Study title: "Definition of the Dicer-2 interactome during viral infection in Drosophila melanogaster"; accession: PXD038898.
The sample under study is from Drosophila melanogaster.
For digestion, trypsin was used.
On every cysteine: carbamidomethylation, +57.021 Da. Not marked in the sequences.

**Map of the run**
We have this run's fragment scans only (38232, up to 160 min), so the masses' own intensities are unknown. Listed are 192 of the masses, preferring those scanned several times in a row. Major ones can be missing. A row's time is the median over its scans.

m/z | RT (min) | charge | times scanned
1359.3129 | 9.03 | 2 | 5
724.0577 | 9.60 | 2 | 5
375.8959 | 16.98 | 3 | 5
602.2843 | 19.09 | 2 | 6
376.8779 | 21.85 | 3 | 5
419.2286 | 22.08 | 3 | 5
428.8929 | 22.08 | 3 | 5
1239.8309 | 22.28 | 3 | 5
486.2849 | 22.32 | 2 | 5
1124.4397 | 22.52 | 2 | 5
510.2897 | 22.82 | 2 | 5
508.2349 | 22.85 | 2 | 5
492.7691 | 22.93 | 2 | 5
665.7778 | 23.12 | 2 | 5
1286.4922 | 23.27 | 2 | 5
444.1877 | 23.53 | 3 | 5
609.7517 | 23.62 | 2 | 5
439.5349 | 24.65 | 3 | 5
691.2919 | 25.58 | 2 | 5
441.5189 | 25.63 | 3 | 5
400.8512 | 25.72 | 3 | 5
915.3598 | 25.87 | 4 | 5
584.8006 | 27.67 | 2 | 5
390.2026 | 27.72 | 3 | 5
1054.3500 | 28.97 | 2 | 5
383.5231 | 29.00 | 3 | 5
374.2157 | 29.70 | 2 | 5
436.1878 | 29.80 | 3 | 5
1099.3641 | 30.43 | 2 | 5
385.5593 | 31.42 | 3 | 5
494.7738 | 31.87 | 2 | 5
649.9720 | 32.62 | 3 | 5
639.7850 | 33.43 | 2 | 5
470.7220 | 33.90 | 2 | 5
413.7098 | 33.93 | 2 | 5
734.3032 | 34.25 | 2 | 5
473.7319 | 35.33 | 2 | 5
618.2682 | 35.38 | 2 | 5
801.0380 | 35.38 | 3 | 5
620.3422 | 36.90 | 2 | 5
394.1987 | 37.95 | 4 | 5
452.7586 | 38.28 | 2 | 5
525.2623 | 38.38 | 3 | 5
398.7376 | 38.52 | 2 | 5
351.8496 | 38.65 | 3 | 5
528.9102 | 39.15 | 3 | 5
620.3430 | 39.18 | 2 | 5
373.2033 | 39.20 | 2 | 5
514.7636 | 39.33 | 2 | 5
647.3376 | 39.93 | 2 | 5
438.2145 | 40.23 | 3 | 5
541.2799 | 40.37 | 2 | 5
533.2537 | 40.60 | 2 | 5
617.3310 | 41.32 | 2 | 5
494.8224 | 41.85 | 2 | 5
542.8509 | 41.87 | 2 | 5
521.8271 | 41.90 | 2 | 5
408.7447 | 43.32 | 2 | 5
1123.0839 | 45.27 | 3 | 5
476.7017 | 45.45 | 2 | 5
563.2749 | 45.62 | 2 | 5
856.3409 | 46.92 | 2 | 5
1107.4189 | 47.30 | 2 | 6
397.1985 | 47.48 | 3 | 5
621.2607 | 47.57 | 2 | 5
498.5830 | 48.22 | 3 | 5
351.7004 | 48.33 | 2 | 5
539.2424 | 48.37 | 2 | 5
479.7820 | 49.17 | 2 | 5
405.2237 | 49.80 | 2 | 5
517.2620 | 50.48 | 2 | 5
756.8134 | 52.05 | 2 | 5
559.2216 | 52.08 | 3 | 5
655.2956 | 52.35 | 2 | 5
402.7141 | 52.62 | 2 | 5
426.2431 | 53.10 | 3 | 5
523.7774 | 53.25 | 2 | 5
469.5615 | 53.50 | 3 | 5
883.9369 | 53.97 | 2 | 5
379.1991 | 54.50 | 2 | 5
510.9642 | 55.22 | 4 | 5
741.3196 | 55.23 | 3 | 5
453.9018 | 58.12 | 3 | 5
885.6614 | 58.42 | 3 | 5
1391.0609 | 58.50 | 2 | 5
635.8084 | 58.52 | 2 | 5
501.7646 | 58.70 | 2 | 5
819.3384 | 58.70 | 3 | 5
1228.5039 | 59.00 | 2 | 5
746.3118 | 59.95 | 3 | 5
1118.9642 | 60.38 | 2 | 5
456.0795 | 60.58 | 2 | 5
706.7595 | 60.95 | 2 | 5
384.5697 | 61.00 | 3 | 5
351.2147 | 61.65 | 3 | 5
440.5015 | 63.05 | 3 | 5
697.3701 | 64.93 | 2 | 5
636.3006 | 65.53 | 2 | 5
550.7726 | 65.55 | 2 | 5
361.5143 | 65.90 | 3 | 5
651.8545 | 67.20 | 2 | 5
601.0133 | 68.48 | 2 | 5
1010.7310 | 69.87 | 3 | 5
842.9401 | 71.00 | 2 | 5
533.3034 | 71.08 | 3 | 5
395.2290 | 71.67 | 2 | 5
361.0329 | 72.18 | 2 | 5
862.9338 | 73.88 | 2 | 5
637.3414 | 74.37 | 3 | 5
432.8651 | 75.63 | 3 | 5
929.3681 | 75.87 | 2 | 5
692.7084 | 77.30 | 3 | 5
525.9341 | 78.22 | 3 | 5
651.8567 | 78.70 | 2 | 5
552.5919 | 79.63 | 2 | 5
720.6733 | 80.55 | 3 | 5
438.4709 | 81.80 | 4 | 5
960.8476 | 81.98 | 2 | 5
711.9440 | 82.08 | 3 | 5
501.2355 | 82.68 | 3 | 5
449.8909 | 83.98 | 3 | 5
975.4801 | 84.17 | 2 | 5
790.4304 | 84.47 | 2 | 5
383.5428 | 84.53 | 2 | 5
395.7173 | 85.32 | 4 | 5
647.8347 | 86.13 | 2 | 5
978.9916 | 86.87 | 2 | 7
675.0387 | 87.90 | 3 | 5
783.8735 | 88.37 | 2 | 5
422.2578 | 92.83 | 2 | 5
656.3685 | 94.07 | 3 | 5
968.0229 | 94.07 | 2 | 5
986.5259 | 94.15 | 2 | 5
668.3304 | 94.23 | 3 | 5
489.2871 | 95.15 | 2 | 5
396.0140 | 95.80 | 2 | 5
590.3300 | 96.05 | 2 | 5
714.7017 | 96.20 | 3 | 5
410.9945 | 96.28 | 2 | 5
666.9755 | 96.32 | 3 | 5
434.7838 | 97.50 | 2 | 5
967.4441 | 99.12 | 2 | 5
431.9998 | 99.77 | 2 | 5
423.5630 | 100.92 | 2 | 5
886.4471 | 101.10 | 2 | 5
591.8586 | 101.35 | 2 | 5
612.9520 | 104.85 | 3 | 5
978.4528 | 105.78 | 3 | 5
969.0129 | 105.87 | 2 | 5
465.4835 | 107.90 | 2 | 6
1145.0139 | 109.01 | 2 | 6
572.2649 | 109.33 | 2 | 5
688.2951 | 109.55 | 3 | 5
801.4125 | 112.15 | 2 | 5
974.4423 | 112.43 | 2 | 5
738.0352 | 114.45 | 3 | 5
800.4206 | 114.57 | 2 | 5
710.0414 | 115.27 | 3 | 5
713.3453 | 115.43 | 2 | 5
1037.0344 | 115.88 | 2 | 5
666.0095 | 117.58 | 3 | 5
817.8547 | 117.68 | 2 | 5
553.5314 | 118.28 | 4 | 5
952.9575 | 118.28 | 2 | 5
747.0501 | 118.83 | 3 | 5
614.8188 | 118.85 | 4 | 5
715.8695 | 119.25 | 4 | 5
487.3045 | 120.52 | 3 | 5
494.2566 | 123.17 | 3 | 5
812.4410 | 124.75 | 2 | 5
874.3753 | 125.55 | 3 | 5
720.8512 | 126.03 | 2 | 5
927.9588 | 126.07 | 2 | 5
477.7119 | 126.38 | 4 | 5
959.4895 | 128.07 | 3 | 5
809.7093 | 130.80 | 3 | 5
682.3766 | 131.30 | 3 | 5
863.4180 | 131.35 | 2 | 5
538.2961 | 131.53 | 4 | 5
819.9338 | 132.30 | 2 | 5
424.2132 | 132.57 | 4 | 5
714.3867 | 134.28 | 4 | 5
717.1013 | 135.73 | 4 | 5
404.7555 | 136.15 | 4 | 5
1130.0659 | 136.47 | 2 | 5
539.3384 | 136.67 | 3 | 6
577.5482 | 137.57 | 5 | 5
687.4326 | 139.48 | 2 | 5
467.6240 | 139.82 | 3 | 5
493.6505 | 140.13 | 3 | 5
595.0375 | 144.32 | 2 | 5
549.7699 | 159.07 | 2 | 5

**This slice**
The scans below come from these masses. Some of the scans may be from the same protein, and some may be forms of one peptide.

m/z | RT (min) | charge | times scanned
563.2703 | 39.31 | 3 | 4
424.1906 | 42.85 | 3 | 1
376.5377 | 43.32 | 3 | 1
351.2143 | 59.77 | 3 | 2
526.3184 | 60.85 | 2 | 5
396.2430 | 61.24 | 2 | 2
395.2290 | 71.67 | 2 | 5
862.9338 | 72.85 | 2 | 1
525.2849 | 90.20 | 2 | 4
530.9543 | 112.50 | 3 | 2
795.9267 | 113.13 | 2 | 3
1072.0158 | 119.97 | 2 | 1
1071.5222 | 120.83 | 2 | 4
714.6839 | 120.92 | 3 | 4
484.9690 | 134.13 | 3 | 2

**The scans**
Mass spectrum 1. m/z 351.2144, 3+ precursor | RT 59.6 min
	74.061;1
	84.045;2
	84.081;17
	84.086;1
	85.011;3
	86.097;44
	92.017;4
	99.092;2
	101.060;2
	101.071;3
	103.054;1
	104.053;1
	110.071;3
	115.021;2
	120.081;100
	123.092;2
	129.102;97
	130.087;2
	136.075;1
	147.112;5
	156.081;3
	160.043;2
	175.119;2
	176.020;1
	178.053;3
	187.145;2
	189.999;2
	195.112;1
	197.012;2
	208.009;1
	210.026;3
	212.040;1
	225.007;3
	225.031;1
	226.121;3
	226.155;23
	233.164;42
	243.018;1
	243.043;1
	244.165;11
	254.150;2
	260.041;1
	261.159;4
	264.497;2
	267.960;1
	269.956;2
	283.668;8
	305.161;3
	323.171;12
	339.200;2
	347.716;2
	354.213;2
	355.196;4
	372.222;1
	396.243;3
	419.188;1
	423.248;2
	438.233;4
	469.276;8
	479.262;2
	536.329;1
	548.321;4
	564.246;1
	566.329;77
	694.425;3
Ions assigned: {"147.112": "y(1)", "74.061": "y(1)++", "244.165": "y(2)", "372.222": "y(3)", "469.276": "y(4)", "566.329": "y(5)", "283.668": "y(5)++", "694.425": "y(6)", "347.716": "y(6)++", "396.243": "y(7)++", "264.497": "y(7)+++", "261.159": "b(2)", "129.102": "y(1)-H2O", "130.087": "y(1)-NH3", "226.155": "y(2)-H2O", "354.213": "y(3)-H2O", "355.196": "y(3)-NH3", "339.200": "y(6)-NH3++", "233.164": "a(2)", "195.112": "int. PP", "323.171": "int. PPQ", "548.321": "int. PKPPQ", "84.045": "immonium Q-NH3", "84.081": "immonium K-NH3", "86.097": "immonium L/I", "101.071": "immonium Q", "120.081": "immonium F"}
Plausible peptides:
- FLPKPPQPK (confidence 99%)
Source protein: H/ACA ribonucleoprotein complex subunit 1 (Gar1, Q7KVQ0)

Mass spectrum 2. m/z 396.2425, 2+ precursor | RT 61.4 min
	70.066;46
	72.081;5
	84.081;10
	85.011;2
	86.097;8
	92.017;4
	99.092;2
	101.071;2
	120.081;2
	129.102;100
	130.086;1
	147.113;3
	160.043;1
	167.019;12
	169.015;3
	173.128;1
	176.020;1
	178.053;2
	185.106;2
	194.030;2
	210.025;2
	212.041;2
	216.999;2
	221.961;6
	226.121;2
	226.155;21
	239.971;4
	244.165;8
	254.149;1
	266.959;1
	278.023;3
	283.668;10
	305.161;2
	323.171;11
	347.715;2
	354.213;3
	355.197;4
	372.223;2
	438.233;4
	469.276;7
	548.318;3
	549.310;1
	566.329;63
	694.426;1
Compared with scan 1, the neutral mass is about 260.15 Da lighter. Recurring here: that scan's y(1), y(2), y(3), y(4), y(5), y(5)++, y(6) and y(6)++.
Ions assigned: {"147.113": "y(1)", "244.165": "y(2)", "372.223": "y(3)", "469.276": "y(4)", "566.329": "y(5)", "283.668": "y(5)++", "694.426": "y(6)", "347.715": "y(6)++", "226.155": "b(2)", "548.318": "b(5)", "129.102": "y(1)-H2O", "130.086": "y(1)-NH3", "354.213": "y(3)-H2O", "355.197": "y(3)-NH3", "323.171": "int. PPQ", "70.066": "immonium P", "84.081": "immonium K-NH3", "101.071": "immonium Q"}
Plausible peptides:
- PKPPQPK (confidence 99%)
Source protein: H/ACA ribonucleoprotein complex subunit 1 (Gar1, Q7KVQ0)

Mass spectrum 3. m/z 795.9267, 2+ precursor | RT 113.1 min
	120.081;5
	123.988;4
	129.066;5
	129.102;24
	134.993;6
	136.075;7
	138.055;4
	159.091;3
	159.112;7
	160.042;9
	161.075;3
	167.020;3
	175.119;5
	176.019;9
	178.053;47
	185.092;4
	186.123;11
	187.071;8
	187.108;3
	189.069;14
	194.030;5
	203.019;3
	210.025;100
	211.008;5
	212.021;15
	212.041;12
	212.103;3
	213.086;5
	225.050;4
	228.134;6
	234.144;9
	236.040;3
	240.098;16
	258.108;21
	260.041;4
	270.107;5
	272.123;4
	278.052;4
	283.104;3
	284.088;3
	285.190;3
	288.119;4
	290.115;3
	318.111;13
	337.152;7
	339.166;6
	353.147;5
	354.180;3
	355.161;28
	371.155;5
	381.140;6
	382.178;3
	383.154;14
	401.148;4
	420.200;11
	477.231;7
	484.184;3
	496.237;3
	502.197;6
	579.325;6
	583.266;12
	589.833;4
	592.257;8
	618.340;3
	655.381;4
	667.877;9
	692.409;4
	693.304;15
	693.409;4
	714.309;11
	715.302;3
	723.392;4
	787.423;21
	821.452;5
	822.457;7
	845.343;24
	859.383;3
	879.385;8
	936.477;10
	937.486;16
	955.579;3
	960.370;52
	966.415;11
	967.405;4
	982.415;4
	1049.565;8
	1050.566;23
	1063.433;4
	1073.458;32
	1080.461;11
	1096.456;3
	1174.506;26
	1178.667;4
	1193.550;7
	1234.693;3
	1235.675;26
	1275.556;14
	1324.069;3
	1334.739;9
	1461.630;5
Ions assigned: {"175.119": "y(1)", "579.325": "y(5)", "692.409": "y(6)", "821.452": "y(7)", "936.477": "y(8)", "1049.565": "y(9)", "258.108": "b(2)", "655.381": "b(6)", "240.098": "b(2)-H2O", "339.166": "b(3)-H2O", "787.423": "precursor-NH3++", "120.081": "immonium F"}
Plausible peptides:
- EQVGKIDEIFGTVR (confidence 90%)
Source protein: H/ACA ribonucleoprotein complex subunit 1 (Gar1, Q7KVQ0)
Likely co-fragmented peptide: MGETTIDMMYGGMR, 2+, precursor 796.83. Ions: b(2) 189.069, b(3) 318.111, y(4) 420.200, y(5) 583.266, y(6) 714.309, y(7) 845.343, y(8) 960.370, y(9) 1073.458, y(10) 1174.506, y(11) 1275.556

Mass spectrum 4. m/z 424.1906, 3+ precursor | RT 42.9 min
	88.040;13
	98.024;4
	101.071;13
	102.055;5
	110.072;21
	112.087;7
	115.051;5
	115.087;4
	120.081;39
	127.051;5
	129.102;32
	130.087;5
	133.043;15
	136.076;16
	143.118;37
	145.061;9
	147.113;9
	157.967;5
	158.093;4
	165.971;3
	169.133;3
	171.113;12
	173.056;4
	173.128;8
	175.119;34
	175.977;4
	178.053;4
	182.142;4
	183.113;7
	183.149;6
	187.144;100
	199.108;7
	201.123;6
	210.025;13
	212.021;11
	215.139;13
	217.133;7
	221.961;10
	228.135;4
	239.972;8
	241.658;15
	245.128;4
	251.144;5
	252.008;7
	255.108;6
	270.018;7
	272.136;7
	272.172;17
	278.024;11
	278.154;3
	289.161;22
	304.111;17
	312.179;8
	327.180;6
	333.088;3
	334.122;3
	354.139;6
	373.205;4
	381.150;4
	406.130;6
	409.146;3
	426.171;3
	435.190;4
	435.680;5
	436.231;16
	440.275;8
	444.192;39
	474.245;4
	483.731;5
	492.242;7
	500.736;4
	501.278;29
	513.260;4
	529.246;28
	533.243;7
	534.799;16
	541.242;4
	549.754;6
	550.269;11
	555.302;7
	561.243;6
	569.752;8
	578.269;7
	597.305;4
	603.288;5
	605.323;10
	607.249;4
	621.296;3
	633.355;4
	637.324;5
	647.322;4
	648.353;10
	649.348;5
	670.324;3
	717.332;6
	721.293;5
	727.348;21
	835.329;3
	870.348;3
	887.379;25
Ions assigned: {"175.119": "y(1)", "289.161": "y(2)", "436.231": "y(3)", "550.269": "y(4)", "492.242": "y(7)++", "549.754": "y(8)++", "578.269": "y(9)++", "173.056": "b(2)", "444.192": "b(4)", "607.249": "b(5)", "721.293": "b(6)", "835.329": "b(7)", "158.093": "y(1)-NH3", "272.136": "y(2)-NH3", "533.243": "y(4)-NH3", "483.731": "y(7)-NH3++", "541.242": "y(8)-NH3++", "569.752": "y(9)-NH3++", "426.171": "b(4)-H2O", "88.040": "a(1)", "145.061": "a(2)", "112.087": "immonium R-NH3", "120.081": "immonium F", "136.076": "immonium Y"}
Plausible peptides:
- DGDRYNNFNR (confidence 99%)
Source protein: Eukaryotic translation initiation factor 4H (eIF4H1, X2JC79)

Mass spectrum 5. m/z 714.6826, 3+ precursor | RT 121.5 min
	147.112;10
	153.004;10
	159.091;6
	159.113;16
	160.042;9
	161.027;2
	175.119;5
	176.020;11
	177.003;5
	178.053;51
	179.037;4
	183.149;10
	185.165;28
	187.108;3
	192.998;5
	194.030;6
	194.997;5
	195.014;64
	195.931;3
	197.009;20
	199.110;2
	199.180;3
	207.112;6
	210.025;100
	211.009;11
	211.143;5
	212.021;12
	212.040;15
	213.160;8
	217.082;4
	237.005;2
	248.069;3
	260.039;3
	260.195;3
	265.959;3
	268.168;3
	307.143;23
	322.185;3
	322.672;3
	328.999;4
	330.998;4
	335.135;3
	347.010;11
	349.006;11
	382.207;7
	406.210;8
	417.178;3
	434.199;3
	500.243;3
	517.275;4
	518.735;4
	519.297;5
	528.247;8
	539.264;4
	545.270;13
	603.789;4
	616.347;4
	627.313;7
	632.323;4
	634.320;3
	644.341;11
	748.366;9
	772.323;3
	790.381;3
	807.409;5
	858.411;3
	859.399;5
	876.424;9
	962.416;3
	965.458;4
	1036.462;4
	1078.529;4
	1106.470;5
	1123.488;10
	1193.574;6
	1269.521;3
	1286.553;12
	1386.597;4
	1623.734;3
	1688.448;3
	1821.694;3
Ions assigned: {"147.112": "y(1)", "307.143": "y(2)", "406.210": "y(3)", "519.297": "y(4)", "634.320": "y(5)", "748.366": "y(6)", "876.424": "y(7)", "1036.462": "y(8)", "518.735": "y(8)++", "1123.488": "y(9)", "1286.553": "y(10)", "965.458": "y(16)++", "213.160": "b(2)", "1623.734": "b(14)", "858.411": "y(7)-H2O", "859.399": "y(7)-NH3", "1106.470": "y(9)-NH3", "1269.521": "y(10)-NH3", "185.165": "a(2)", "268.168": "int. PLG", "335.135": "int. GNY", "382.207": "int. PLGN", "545.270": "int. PLGNY", "644.341": "int. PLGNYV"}
Plausible peptides:
- VIPLGNYVYSCQNDLVCK (confidence 99%)
Source protein: H/ACA ribonucleoprotein complex subunit 1 (Gar1, Q7KVQ0)

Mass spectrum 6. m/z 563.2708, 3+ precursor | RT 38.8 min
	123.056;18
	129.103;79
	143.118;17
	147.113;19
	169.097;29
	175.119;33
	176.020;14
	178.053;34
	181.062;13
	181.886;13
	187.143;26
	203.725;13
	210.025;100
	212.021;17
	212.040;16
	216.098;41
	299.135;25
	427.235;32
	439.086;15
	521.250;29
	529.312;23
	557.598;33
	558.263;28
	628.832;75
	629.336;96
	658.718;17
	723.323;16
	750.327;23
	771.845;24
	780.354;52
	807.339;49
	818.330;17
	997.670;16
Ions assigned: {"175.119": "y(1)", "521.250": "y(5)", "750.327": "y(8)", "807.339": "y(9)", "723.323": "y(16)++", "780.354": "y(17)++", "771.845": "y(17)-NH3++", "557.598": "precursor-NH3+++"}
Plausible peptides:
- KNDRPGGGVGGGN[Deamidated]GGMTR (confidence 85%)
Source protein: Eukaryotic translation initiation factor 4H (eIF4H1, X2JC79)

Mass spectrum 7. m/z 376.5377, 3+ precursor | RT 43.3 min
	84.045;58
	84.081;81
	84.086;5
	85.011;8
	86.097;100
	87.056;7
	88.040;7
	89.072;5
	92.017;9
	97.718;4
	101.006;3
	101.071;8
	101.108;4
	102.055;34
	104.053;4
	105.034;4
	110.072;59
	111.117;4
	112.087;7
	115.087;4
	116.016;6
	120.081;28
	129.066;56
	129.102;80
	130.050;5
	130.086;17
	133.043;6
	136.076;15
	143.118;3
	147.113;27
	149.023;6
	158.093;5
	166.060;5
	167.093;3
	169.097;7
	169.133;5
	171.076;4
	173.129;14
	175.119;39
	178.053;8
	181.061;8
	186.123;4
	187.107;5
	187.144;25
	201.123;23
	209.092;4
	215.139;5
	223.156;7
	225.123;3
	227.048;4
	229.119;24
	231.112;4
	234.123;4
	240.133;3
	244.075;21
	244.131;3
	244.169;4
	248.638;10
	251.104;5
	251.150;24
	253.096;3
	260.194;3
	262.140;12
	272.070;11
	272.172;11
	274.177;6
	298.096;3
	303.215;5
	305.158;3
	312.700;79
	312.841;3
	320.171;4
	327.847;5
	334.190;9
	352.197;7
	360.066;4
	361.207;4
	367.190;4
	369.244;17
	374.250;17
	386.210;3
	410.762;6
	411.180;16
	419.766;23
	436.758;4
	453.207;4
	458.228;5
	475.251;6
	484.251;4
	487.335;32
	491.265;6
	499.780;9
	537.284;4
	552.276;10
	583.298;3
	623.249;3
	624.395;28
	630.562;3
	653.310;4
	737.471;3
Ions assigned: {"175.119": "y(1)", "303.215": "y(2)", "374.250": "y(3)", "487.335": "y(4)", "244.169": "y(4)++", "624.395": "y(5)", "312.700": "y(5)++", "737.471": "y(6)", "369.244": "y(6)++", "419.766": "y(7)++", "499.780": "y(8)++", "158.093": "y(1)-NH3", "410.762": "y(7)-H2O++", "491.265": "y(8)-NH3++", "272.070": "b(2)-H2O", "102.055": "a(1)", "352.197": "int. TIH", "84.045": "immonium E-H2O", "84.081": "immonium K-NH3", "86.097": "immonium L/I", "101.108": "immonium K", "110.072": "immonium H", "112.087": "immonium R-NH3", "133.043": "immonium C(cam)"}
Plausible peptides:
- ECTIHLAKR (confidence 99%)
Source protein: Large ribosomal subunit protein eL31 (RpL31, Q9V597)

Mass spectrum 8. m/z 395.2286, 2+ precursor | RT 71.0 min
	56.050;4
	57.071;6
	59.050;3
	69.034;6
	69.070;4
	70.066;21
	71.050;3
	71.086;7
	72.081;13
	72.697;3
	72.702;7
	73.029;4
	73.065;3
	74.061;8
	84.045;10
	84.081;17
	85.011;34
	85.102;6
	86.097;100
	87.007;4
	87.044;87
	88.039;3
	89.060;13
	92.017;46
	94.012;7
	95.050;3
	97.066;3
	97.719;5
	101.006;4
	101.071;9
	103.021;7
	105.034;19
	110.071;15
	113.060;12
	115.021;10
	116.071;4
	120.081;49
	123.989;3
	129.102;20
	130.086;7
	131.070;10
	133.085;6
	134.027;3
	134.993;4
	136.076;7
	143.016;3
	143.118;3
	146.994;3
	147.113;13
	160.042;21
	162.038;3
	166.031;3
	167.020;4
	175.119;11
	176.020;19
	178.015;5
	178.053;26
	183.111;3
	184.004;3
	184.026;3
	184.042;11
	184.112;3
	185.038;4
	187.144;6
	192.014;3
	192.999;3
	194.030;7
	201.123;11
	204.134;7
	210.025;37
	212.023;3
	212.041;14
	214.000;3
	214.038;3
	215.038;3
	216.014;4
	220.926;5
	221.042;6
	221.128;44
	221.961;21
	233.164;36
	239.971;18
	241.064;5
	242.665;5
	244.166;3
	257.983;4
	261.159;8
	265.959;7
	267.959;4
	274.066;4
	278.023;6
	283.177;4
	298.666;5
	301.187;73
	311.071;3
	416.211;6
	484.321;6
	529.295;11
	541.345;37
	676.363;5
Ions assigned: {"147.113": "y(1)", "204.134": "y(2)", "301.187": "y(3)", "416.211": "y(4)", "529.295": "y(5)", "676.363": "y(6)", "261.159": "b(2)", "129.102": "y(1)-H2O", "130.086": "y(1)-NH3", "283.177": "y(3)-H2O", "233.164": "a(2)", "70.066": "immonium P", "84.081": "immonium K-NH3", "86.097": "immonium L/I", "88.039": "immonium D", "120.081": "immonium F"}
Plausible peptides:
- LFIDPGK (confidence 99%)
Source protein: H/ACA ribonucleoprotein complex subunit 1 (Gar1, Q7KVQ0)

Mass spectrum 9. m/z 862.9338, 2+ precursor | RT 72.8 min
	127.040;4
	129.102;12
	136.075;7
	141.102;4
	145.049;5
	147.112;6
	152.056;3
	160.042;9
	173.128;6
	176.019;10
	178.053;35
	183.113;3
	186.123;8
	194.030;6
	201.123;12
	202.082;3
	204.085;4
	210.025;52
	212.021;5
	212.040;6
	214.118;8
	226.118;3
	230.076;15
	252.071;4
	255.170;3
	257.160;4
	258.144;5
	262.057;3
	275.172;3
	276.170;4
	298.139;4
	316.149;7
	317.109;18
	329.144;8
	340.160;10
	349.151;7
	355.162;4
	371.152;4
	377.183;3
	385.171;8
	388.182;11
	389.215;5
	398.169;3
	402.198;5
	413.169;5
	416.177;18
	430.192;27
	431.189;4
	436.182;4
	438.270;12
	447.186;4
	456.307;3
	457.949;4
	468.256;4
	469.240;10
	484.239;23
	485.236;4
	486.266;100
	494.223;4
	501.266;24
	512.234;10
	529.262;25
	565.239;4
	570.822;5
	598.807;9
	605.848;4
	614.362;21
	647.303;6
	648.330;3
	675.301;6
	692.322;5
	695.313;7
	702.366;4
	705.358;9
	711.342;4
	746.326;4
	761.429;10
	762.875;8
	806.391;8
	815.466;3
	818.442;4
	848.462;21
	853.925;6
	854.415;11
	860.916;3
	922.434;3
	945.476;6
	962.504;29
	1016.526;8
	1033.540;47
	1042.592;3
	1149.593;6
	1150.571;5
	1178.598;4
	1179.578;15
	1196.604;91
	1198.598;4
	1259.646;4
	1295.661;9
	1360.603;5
Ions assigned: {"147.112": "y(1)", "275.172": "y(2)", "389.215": "y(3)", "486.266": "y(4)", "614.362": "y(5)", "761.429": "y(6)", "848.462": "y(7)", "962.504": "y(8)", "1033.540": "y(9)", "1196.604": "y(10)", "598.807": "y(10)++", "1295.661": "y(11)", "705.358": "y(12)++", "762.875": "y(13)++", "806.391": "y(14)++", "201.123": "b(2)", "316.149": "b(3)", "430.192": "b(4)", "529.262": "b(5)", "692.322": "b(6)", "129.102": "y(1)-H2O", "257.160": "y(2)-H2O", "258.144": "y(2)-NH3", "468.256": "y(4)-H2O", "469.240": "y(4)-NH3", "945.476": "y(8)-NH3", "1178.598": "y(10)-H2O", "1179.578": "y(10)-NH3", "183.113": "b(2)-H2O", "298.139": "b(3)-H2O", "413.169": "b(4)-NH3", "512.234": "b(5)-NH3", "675.301": "b(6)-NH3", "173.128": "a(2)", "402.198": "a(4)", "501.266": "a(5)", "853.925": "precursor-H2O++", "854.415": "precursor-NH3++", "186.123": "int. NV-CO", "202.082": "int. NS", "214.118": "int. NV", "230.076": "int. DN", "276.170": "int. FK", "317.109": "int. SDN", "329.144": "int. DNV", "340.160": "int. PNQ", "349.151": "int. YAN", "377.183": "int. NVY", "416.177": "int. SDNV", "436.182": "int. YANS", "136.075": "immonium Y"}
Plausible peptides:
- LSDNVYANSFKPNQK (confidence 99%)
Source protein: H/ACA ribonucleoprotein complex subunit 1 (Gar1, Q7KVQ0)

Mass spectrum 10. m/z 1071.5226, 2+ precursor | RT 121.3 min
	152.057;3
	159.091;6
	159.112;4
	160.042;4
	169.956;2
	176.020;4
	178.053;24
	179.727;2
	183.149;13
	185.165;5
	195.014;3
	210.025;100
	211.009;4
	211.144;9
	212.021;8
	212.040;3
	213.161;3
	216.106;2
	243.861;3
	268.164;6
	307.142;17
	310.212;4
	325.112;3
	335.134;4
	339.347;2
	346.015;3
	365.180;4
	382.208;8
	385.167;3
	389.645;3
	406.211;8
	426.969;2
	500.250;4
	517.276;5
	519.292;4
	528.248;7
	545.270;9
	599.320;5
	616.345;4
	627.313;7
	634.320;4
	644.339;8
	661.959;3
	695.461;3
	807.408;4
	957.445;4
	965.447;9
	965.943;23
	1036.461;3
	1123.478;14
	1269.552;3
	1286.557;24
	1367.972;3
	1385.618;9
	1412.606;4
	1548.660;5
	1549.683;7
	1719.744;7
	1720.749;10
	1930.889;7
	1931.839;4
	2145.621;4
Same neutral mass as scan 5, at another charge and at about the same time. The peaks in common include scan 5's y(2), y(3), y(4), y(5), y(8), y(9), y(10) and y(16)++.
Ions assigned: {"307.142": "y(2)", "406.211": "y(3)", "519.292": "y(4)", "634.320": "y(5)", "1036.461": "y(8)", "1123.478": "y(9)", "1286.557": "y(10)", "1385.618": "y(11)", "1548.660": "y(12)", "1719.744": "y(14)", "965.447": "y(16)++", "213.161": "b(2)", "310.212": "b(3)", "185.165": "a(2)", "268.164": "int. PLG", "335.134": "int. GNY", "382.208": "int. PLGN", "545.270": "int. PLGNY", "644.339": "int. PLGNYV", "1720.749": "y(14) isotope"}
Plausible peptides:
- VIPLGNYVYSCQNDLVCK (confidence 99%)
Source protein: H/ACA ribonucleoprotein complex subunit 1 (Gar1, Q7KVQ0)

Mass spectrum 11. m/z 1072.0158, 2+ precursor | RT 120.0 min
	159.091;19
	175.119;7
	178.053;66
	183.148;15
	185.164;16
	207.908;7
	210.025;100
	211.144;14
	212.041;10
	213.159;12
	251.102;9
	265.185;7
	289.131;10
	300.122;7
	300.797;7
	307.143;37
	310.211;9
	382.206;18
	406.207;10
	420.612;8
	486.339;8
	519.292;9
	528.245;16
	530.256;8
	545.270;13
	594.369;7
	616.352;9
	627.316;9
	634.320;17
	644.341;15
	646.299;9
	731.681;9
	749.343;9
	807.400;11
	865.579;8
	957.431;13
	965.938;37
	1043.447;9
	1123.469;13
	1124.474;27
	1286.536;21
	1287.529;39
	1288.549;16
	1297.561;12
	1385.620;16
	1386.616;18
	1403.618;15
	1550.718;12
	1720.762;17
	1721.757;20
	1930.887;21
Compared with scan 10, this peptide measures about 0.99 Da heavier. Shared peaks include that scan's b(2), b(3), y(2), y(3), y(4) and y(5). Shifted by that mass, divided by the ion's charge: that scan's y(9) to 1124.474, y(10) to 1287.529, y(11) to 1386.616, y(14) to 1720.762, y(16)++ to 965.938.
Ions assigned: {"307.143": "y(2)", "406.207": "y(3)", "519.292": "y(4)", "634.320": "y(5)", "749.343": "y(6)", "1124.474": "y(9)", "1287.529": "y(10)", "1386.616": "y(11)", "1720.762": "y(14)", "1930.887": "y(16)", "965.938": "y(16)++", "213.159": "b(2)", "310.211": "b(3)", "594.369": "b(6)", "289.131": "y(2)-H2O", "957.431": "y(16)-NH3++", "185.164": "a(2)", "382.206": "int. PLGN", "545.270": "int. PLGNY", "644.341": "int. PLGNYV", "1721.757": "y(14) isotope"}
Plausible peptides:
- VIPLGNYVYSCQN[Deamidated]DLVCK (confidence 98%)
Source protein: H/ACA ribonucleoprotein complex subunit 1 (Gar1, Q7KVQ0)

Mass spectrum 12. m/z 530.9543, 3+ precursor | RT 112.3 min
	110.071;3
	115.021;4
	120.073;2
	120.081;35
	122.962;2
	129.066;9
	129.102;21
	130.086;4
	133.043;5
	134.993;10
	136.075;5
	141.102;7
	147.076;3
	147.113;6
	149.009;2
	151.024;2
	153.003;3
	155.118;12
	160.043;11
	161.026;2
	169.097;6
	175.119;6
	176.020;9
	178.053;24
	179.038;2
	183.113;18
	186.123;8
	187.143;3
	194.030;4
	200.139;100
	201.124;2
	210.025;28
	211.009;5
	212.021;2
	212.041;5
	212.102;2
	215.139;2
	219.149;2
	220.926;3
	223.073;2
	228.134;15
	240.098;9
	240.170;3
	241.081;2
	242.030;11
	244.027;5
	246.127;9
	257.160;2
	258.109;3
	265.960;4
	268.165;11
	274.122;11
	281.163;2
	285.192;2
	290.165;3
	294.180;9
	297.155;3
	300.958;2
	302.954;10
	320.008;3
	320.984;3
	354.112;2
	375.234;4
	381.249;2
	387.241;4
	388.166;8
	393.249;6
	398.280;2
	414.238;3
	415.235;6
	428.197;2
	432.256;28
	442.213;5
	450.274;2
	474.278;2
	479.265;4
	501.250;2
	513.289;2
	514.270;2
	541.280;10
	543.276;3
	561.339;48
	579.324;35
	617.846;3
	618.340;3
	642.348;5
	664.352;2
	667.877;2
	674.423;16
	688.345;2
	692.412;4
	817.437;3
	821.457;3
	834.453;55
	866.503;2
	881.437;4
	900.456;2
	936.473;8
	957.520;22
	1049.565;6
Same neutral mass as scan 3, in a different charge state. The peaks in common include scan 3's b(2), y(1), y(5), y(6), y(7), y(8) and y(9).
Ions assigned: {"175.119": "y(1)", "375.234": "y(3)", "432.256": "y(4)", "579.324": "y(5)", "290.165": "y(5)++", "692.412": "y(6)", "821.457": "y(7)", "936.473": "y(8)", "1049.565": "y(9)", "617.846": "y(11)++", "258.109": "b(2)", "257.160": "y(2)-NH3", "415.235": "y(4)-NH3", "281.163": "y(5)-H2O++", "240.098": "b(2)-H2O", "241.081": "b(2)-NH3", "881.437": "b(8)-H2O", "285.192": "int. VGK", "414.238": "int. GKID", "120.081": "immonium F"}
Plausible peptides:
- EQVGKIDEIFGTVR (confidence 99%)
Source protein: H/ACA ribonucleoprotein complex subunit 1 (Gar1, Q7KVQ0)

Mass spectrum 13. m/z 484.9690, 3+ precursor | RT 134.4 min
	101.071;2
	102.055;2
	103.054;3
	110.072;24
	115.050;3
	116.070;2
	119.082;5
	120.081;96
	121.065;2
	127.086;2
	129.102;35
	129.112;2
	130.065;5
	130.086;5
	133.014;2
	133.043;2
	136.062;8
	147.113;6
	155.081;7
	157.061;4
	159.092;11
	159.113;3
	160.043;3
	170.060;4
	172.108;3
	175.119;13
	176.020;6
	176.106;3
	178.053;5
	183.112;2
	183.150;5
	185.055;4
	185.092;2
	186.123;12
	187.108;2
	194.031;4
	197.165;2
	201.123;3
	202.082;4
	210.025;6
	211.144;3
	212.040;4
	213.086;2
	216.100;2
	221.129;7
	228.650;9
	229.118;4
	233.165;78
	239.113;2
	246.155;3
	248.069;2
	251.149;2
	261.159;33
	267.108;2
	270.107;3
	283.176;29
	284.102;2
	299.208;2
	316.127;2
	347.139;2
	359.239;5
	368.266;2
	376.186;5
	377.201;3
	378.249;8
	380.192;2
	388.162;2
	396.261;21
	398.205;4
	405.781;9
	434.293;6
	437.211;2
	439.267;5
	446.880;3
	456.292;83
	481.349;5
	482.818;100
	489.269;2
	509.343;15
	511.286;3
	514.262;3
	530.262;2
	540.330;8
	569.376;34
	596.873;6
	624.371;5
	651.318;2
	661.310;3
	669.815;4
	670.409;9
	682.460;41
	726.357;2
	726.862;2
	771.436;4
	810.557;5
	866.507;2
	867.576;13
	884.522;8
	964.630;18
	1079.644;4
Against scan 8, the neutral mass is about 663.44 Da heavier. Shared peaks include scan 8's b(2). Moved by the same mass: scan 8's y(1) to 810.557 (y(7) here), y(2) to 867.576 (y(8) here), y(3) to 964.630 (y(9) here).
Ions assigned: {"175.119": "y(1)", "246.155": "y(2)", "359.239": "y(3)", "456.292": "y(4)", "228.650": "y(4)++", "569.376": "y(5)", "682.460": "y(6)", "810.557": "y(7)", "405.781": "y(7)++", "867.576": "y(8)", "434.293": "y(8)++", "964.630": "y(9)", "482.818": "y(9)++", "540.330": "y(10)++", "596.873": "y(11)++", "670.409": "y(12)++", "261.159": "b(2)", "489.269": "b(4)", "771.436": "b(7)", "884.522": "b(8)", "439.267": "y(4)-NH3", "866.507": "b(8)-H2O", "233.165": "a(2)", "127.086": "int. PG-CO", "155.081": "int. PG", "183.150": "int. LP-CO", "185.092": "int. DP-CO", "186.123": "int. GK", "201.123": "int. ID-CO", "211.144": "int. LP", "213.086": "int. DP", "229.118": "int. ID", "270.107": "int. DPG", "283.176": "int. PGK", "299.208": "int. GKL", "376.186": "int. FID", "396.261": "int. PGKL", "398.205": "int. DPGK", "509.343": "int. PGKLL", "120.081": "immonium F", "129.112": "immonium R"}
Plausible peptides:
- LFIDPGKLLPIAR (confidence 99%)
Source protein: H/ACA ribonucleoprotein complex subunit 1 (Gar1, Q7KVQ0)

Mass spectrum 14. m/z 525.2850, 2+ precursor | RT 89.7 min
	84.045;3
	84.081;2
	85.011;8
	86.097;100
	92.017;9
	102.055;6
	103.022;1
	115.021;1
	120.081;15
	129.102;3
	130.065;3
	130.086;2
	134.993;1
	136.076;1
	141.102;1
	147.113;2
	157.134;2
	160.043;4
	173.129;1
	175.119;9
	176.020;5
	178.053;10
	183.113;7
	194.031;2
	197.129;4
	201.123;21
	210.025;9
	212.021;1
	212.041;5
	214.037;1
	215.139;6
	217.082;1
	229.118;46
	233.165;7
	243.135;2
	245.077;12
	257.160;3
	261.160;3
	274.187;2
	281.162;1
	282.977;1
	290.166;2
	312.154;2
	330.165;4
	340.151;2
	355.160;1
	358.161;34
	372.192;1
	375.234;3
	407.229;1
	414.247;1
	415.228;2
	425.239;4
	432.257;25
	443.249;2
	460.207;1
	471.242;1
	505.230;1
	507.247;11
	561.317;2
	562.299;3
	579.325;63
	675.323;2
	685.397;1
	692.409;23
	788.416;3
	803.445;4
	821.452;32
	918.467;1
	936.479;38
Relative to scan 3, the neutral mass is about 541.28 Da lighter. Shared peaks include that scan's y(1), y(5), y(6), y(7) and y(8).
Ions assigned: {"175.119": "y(1)", "274.187": "y(2)", "375.234": "y(3)", "432.257": "y(4)", "579.325": "y(5)", "290.166": "y(5)++", "692.409": "y(6)", "821.452": "y(7)", "936.479": "y(8)", "229.118": "b(2)", "358.161": "b(3)", "471.242": "b(4)", "257.160": "y(2)-NH3", "414.247": "y(4)-H2O", "415.228": "y(4)-NH3", "561.317": "y(5)-H2O", "562.299": "y(5)-NH3", "281.162": "y(5)-H2O++", "803.445": "y(7)-H2O", "918.467": "y(8)-H2O", "340.151": "b(3)-H2O", "201.123": "a(2)", "330.165": "a(3)", "443.249": "a(4)", "215.139": "int. EI-CO", "217.082": "int. DE-CO", "233.165": "int. IF-CO", "243.135": "int. EI", "245.077": "int. DE", "261.160": "int. IF", "505.230": "int. DEIF", "84.045": "immonium E-H2O", "86.097": "immonium L/I", "102.055": "immonium E", "120.081": "immonium F"}
Plausible peptides:
- IDEIFGTVR (confidence 99%)
Source protein: H/ACA ribonucleoprotein complex subunit 1 (Gar1, Q7KVQ0)

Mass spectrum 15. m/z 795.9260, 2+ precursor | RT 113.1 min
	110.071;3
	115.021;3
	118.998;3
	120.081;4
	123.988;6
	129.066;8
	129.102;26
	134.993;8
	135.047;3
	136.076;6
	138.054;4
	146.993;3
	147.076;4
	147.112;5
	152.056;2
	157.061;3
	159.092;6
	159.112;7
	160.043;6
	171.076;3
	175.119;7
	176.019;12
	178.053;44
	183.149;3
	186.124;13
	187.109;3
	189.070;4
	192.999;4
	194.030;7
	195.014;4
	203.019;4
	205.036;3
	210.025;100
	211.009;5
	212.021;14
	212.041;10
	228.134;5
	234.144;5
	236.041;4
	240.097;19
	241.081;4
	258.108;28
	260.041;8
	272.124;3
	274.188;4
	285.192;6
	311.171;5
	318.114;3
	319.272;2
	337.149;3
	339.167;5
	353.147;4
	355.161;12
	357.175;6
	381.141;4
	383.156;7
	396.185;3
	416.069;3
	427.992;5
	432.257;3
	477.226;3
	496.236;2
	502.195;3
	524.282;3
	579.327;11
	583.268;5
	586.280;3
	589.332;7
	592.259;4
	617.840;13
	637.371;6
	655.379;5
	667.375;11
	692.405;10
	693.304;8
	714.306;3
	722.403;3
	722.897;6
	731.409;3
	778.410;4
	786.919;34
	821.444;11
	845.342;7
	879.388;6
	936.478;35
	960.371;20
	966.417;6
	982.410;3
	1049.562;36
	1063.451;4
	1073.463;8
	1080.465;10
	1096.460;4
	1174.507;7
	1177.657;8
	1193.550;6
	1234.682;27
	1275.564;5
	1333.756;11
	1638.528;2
The same precursor as scan 3 and at about the same time. The peaks in common include scan 3's b(2), b(6), y(1), y(5), y(6), y(7), y(8) and y(9).
Ions assigned: {"175.119": "y(1)", "274.188": "y(2)", "432.257": "y(4)", "579.327": "y(5)", "692.405": "y(6)", "821.444": "y(7)", "936.478": "y(8)", "1049.562": "y(9)", "1177.657": "y(10)", "589.332": "y(10)++", "1234.682": "y(11)", "617.840": "y(11)++", "1333.756": "y(12)", "667.375": "y(12)++", "731.409": "y(13)++", "258.108": "b(2)", "357.175": "b(3)", "655.379": "b(6)", "722.403": "y(13)-H2O++", "722.897": "y(13)-NH3++", "240.097": "b(2)-H2O", "241.081": "b(2)-NH3", "339.167": "b(3)-H2O", "396.185": "b(4)-H2O", "524.282": "b(5)-H2O", "637.371": "b(6)-H2O", "786.919": "precursor-H2O++", "285.192": "int. VGK", "120.081": "immonium F"}
Plausible peptides:
- EQVGKIDEIFGTVR (confidence 99%)
Source protein: H/ACA ribonucleoprotein complex subunit 1 (Gar1, Q7KVQ0)
Likely co-fragmented peptide: MGETTIDMMYGGMR, 2+, precursor 796.83. Ions: b(2) 189.070, b(3) 318.114, y(5) 583.268, y(6) 714.306, y(7) 845.342, y(8) 960.371, y(9) 1073.463, y(10) 1174.507

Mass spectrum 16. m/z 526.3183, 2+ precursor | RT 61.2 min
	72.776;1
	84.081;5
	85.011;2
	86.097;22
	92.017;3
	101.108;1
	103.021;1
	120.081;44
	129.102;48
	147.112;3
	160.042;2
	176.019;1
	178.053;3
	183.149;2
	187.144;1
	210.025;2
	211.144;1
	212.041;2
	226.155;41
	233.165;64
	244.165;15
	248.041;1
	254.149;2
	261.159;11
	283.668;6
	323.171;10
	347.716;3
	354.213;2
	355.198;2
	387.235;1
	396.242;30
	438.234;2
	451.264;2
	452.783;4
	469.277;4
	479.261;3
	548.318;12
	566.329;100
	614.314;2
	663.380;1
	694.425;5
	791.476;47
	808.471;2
Same neutral mass as scan 1, at another charge, but 2 min later. Shared peaks include scan 1's y(1), y(2), y(4), y(5), y(5)++, y(6), y(6)++ and y(7)++.
Ions assigned: {"147.112": "y(1)", "244.165": "y(2)", "469.277": "y(4)", "566.329": "y(5)", "283.668": "y(5)++", "694.425": "y(6)", "347.716": "y(6)++", "791.476": "y(7)", "396.242": "y(7)++", "452.783": "y(8)++", "261.159": "b(2)", "808.471": "b(7)", "129.102": "y(1)-H2O", "226.155": "y(2)-H2O", "354.213": "y(3)-H2O", "355.198": "y(3)-NH3", "451.264": "y(4)-H2O", "663.380": "b(6)-NH3", "233.165": "a(2)", "183.149": "int. LP-CO", "211.144": "int. LP", "323.171": "int. PPQ", "548.318": "int. PKPPQ", "84.081": "immonium K-NH3", "86.097": "immonium L/I", "101.108": "immonium K", "120.081": "immonium F"}
Plausible peptides:
- FLPKPPQPK (confidence 99%)
Source protein: H/ACA ribonucleoprotein complex subunit 1 (Gar1, Q7KVQ0)

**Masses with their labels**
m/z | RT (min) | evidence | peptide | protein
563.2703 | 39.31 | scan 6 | KNDRPGGGVGGGN[Deamidated]GGMTR | eIF4H1
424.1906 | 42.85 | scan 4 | DGDRYNNFNR | eIF4H1
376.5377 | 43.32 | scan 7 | ECTIHLAKR | RpL31
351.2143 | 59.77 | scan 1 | FLPKPPQPK | Gar1
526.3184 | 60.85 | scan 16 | FLPKPPQPK | Gar1
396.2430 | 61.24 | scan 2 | PKPPQPK | Gar1
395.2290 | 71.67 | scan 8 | LFIDPGK | Gar1
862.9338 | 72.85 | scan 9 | LSDNVYANSFKPNQK | Gar1
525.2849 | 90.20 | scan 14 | IDEIFGTVR | Gar1
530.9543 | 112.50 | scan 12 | EQVGKIDEIFGTVR | Gar1
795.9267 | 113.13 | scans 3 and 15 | EQVGKIDEIFGTVR | Gar1
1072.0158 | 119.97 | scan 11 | VIPLGNYVYSCQN[Deamidated]DLVCK | Gar1
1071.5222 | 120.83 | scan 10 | VIPLGNYVYSCQNDLVCK | Gar1
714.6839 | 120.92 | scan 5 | VIPLGNYVYSCQNDLVCK | Gar1
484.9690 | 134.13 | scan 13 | LFIDPGKLLPIAR | Gar1

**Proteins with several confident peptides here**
- Scans 1, 2, 3, 5, 8, 9, 10, 11, 12, 13, 14, 15 and 16: 8 peptides of H/ACA ribonucleoprotein complex subunit 1 (Gar1, Q7KVQ0). These scans cover residues 69-86, 105-118 and 126-162 of its 237 residues.
- Scans 4 and 6: 2 peptides of Eukaryotic translation initiation factor 4H (eIF4H1, X2JC79). These scans cover residues 110-127 and 248-257 of its 388 residues.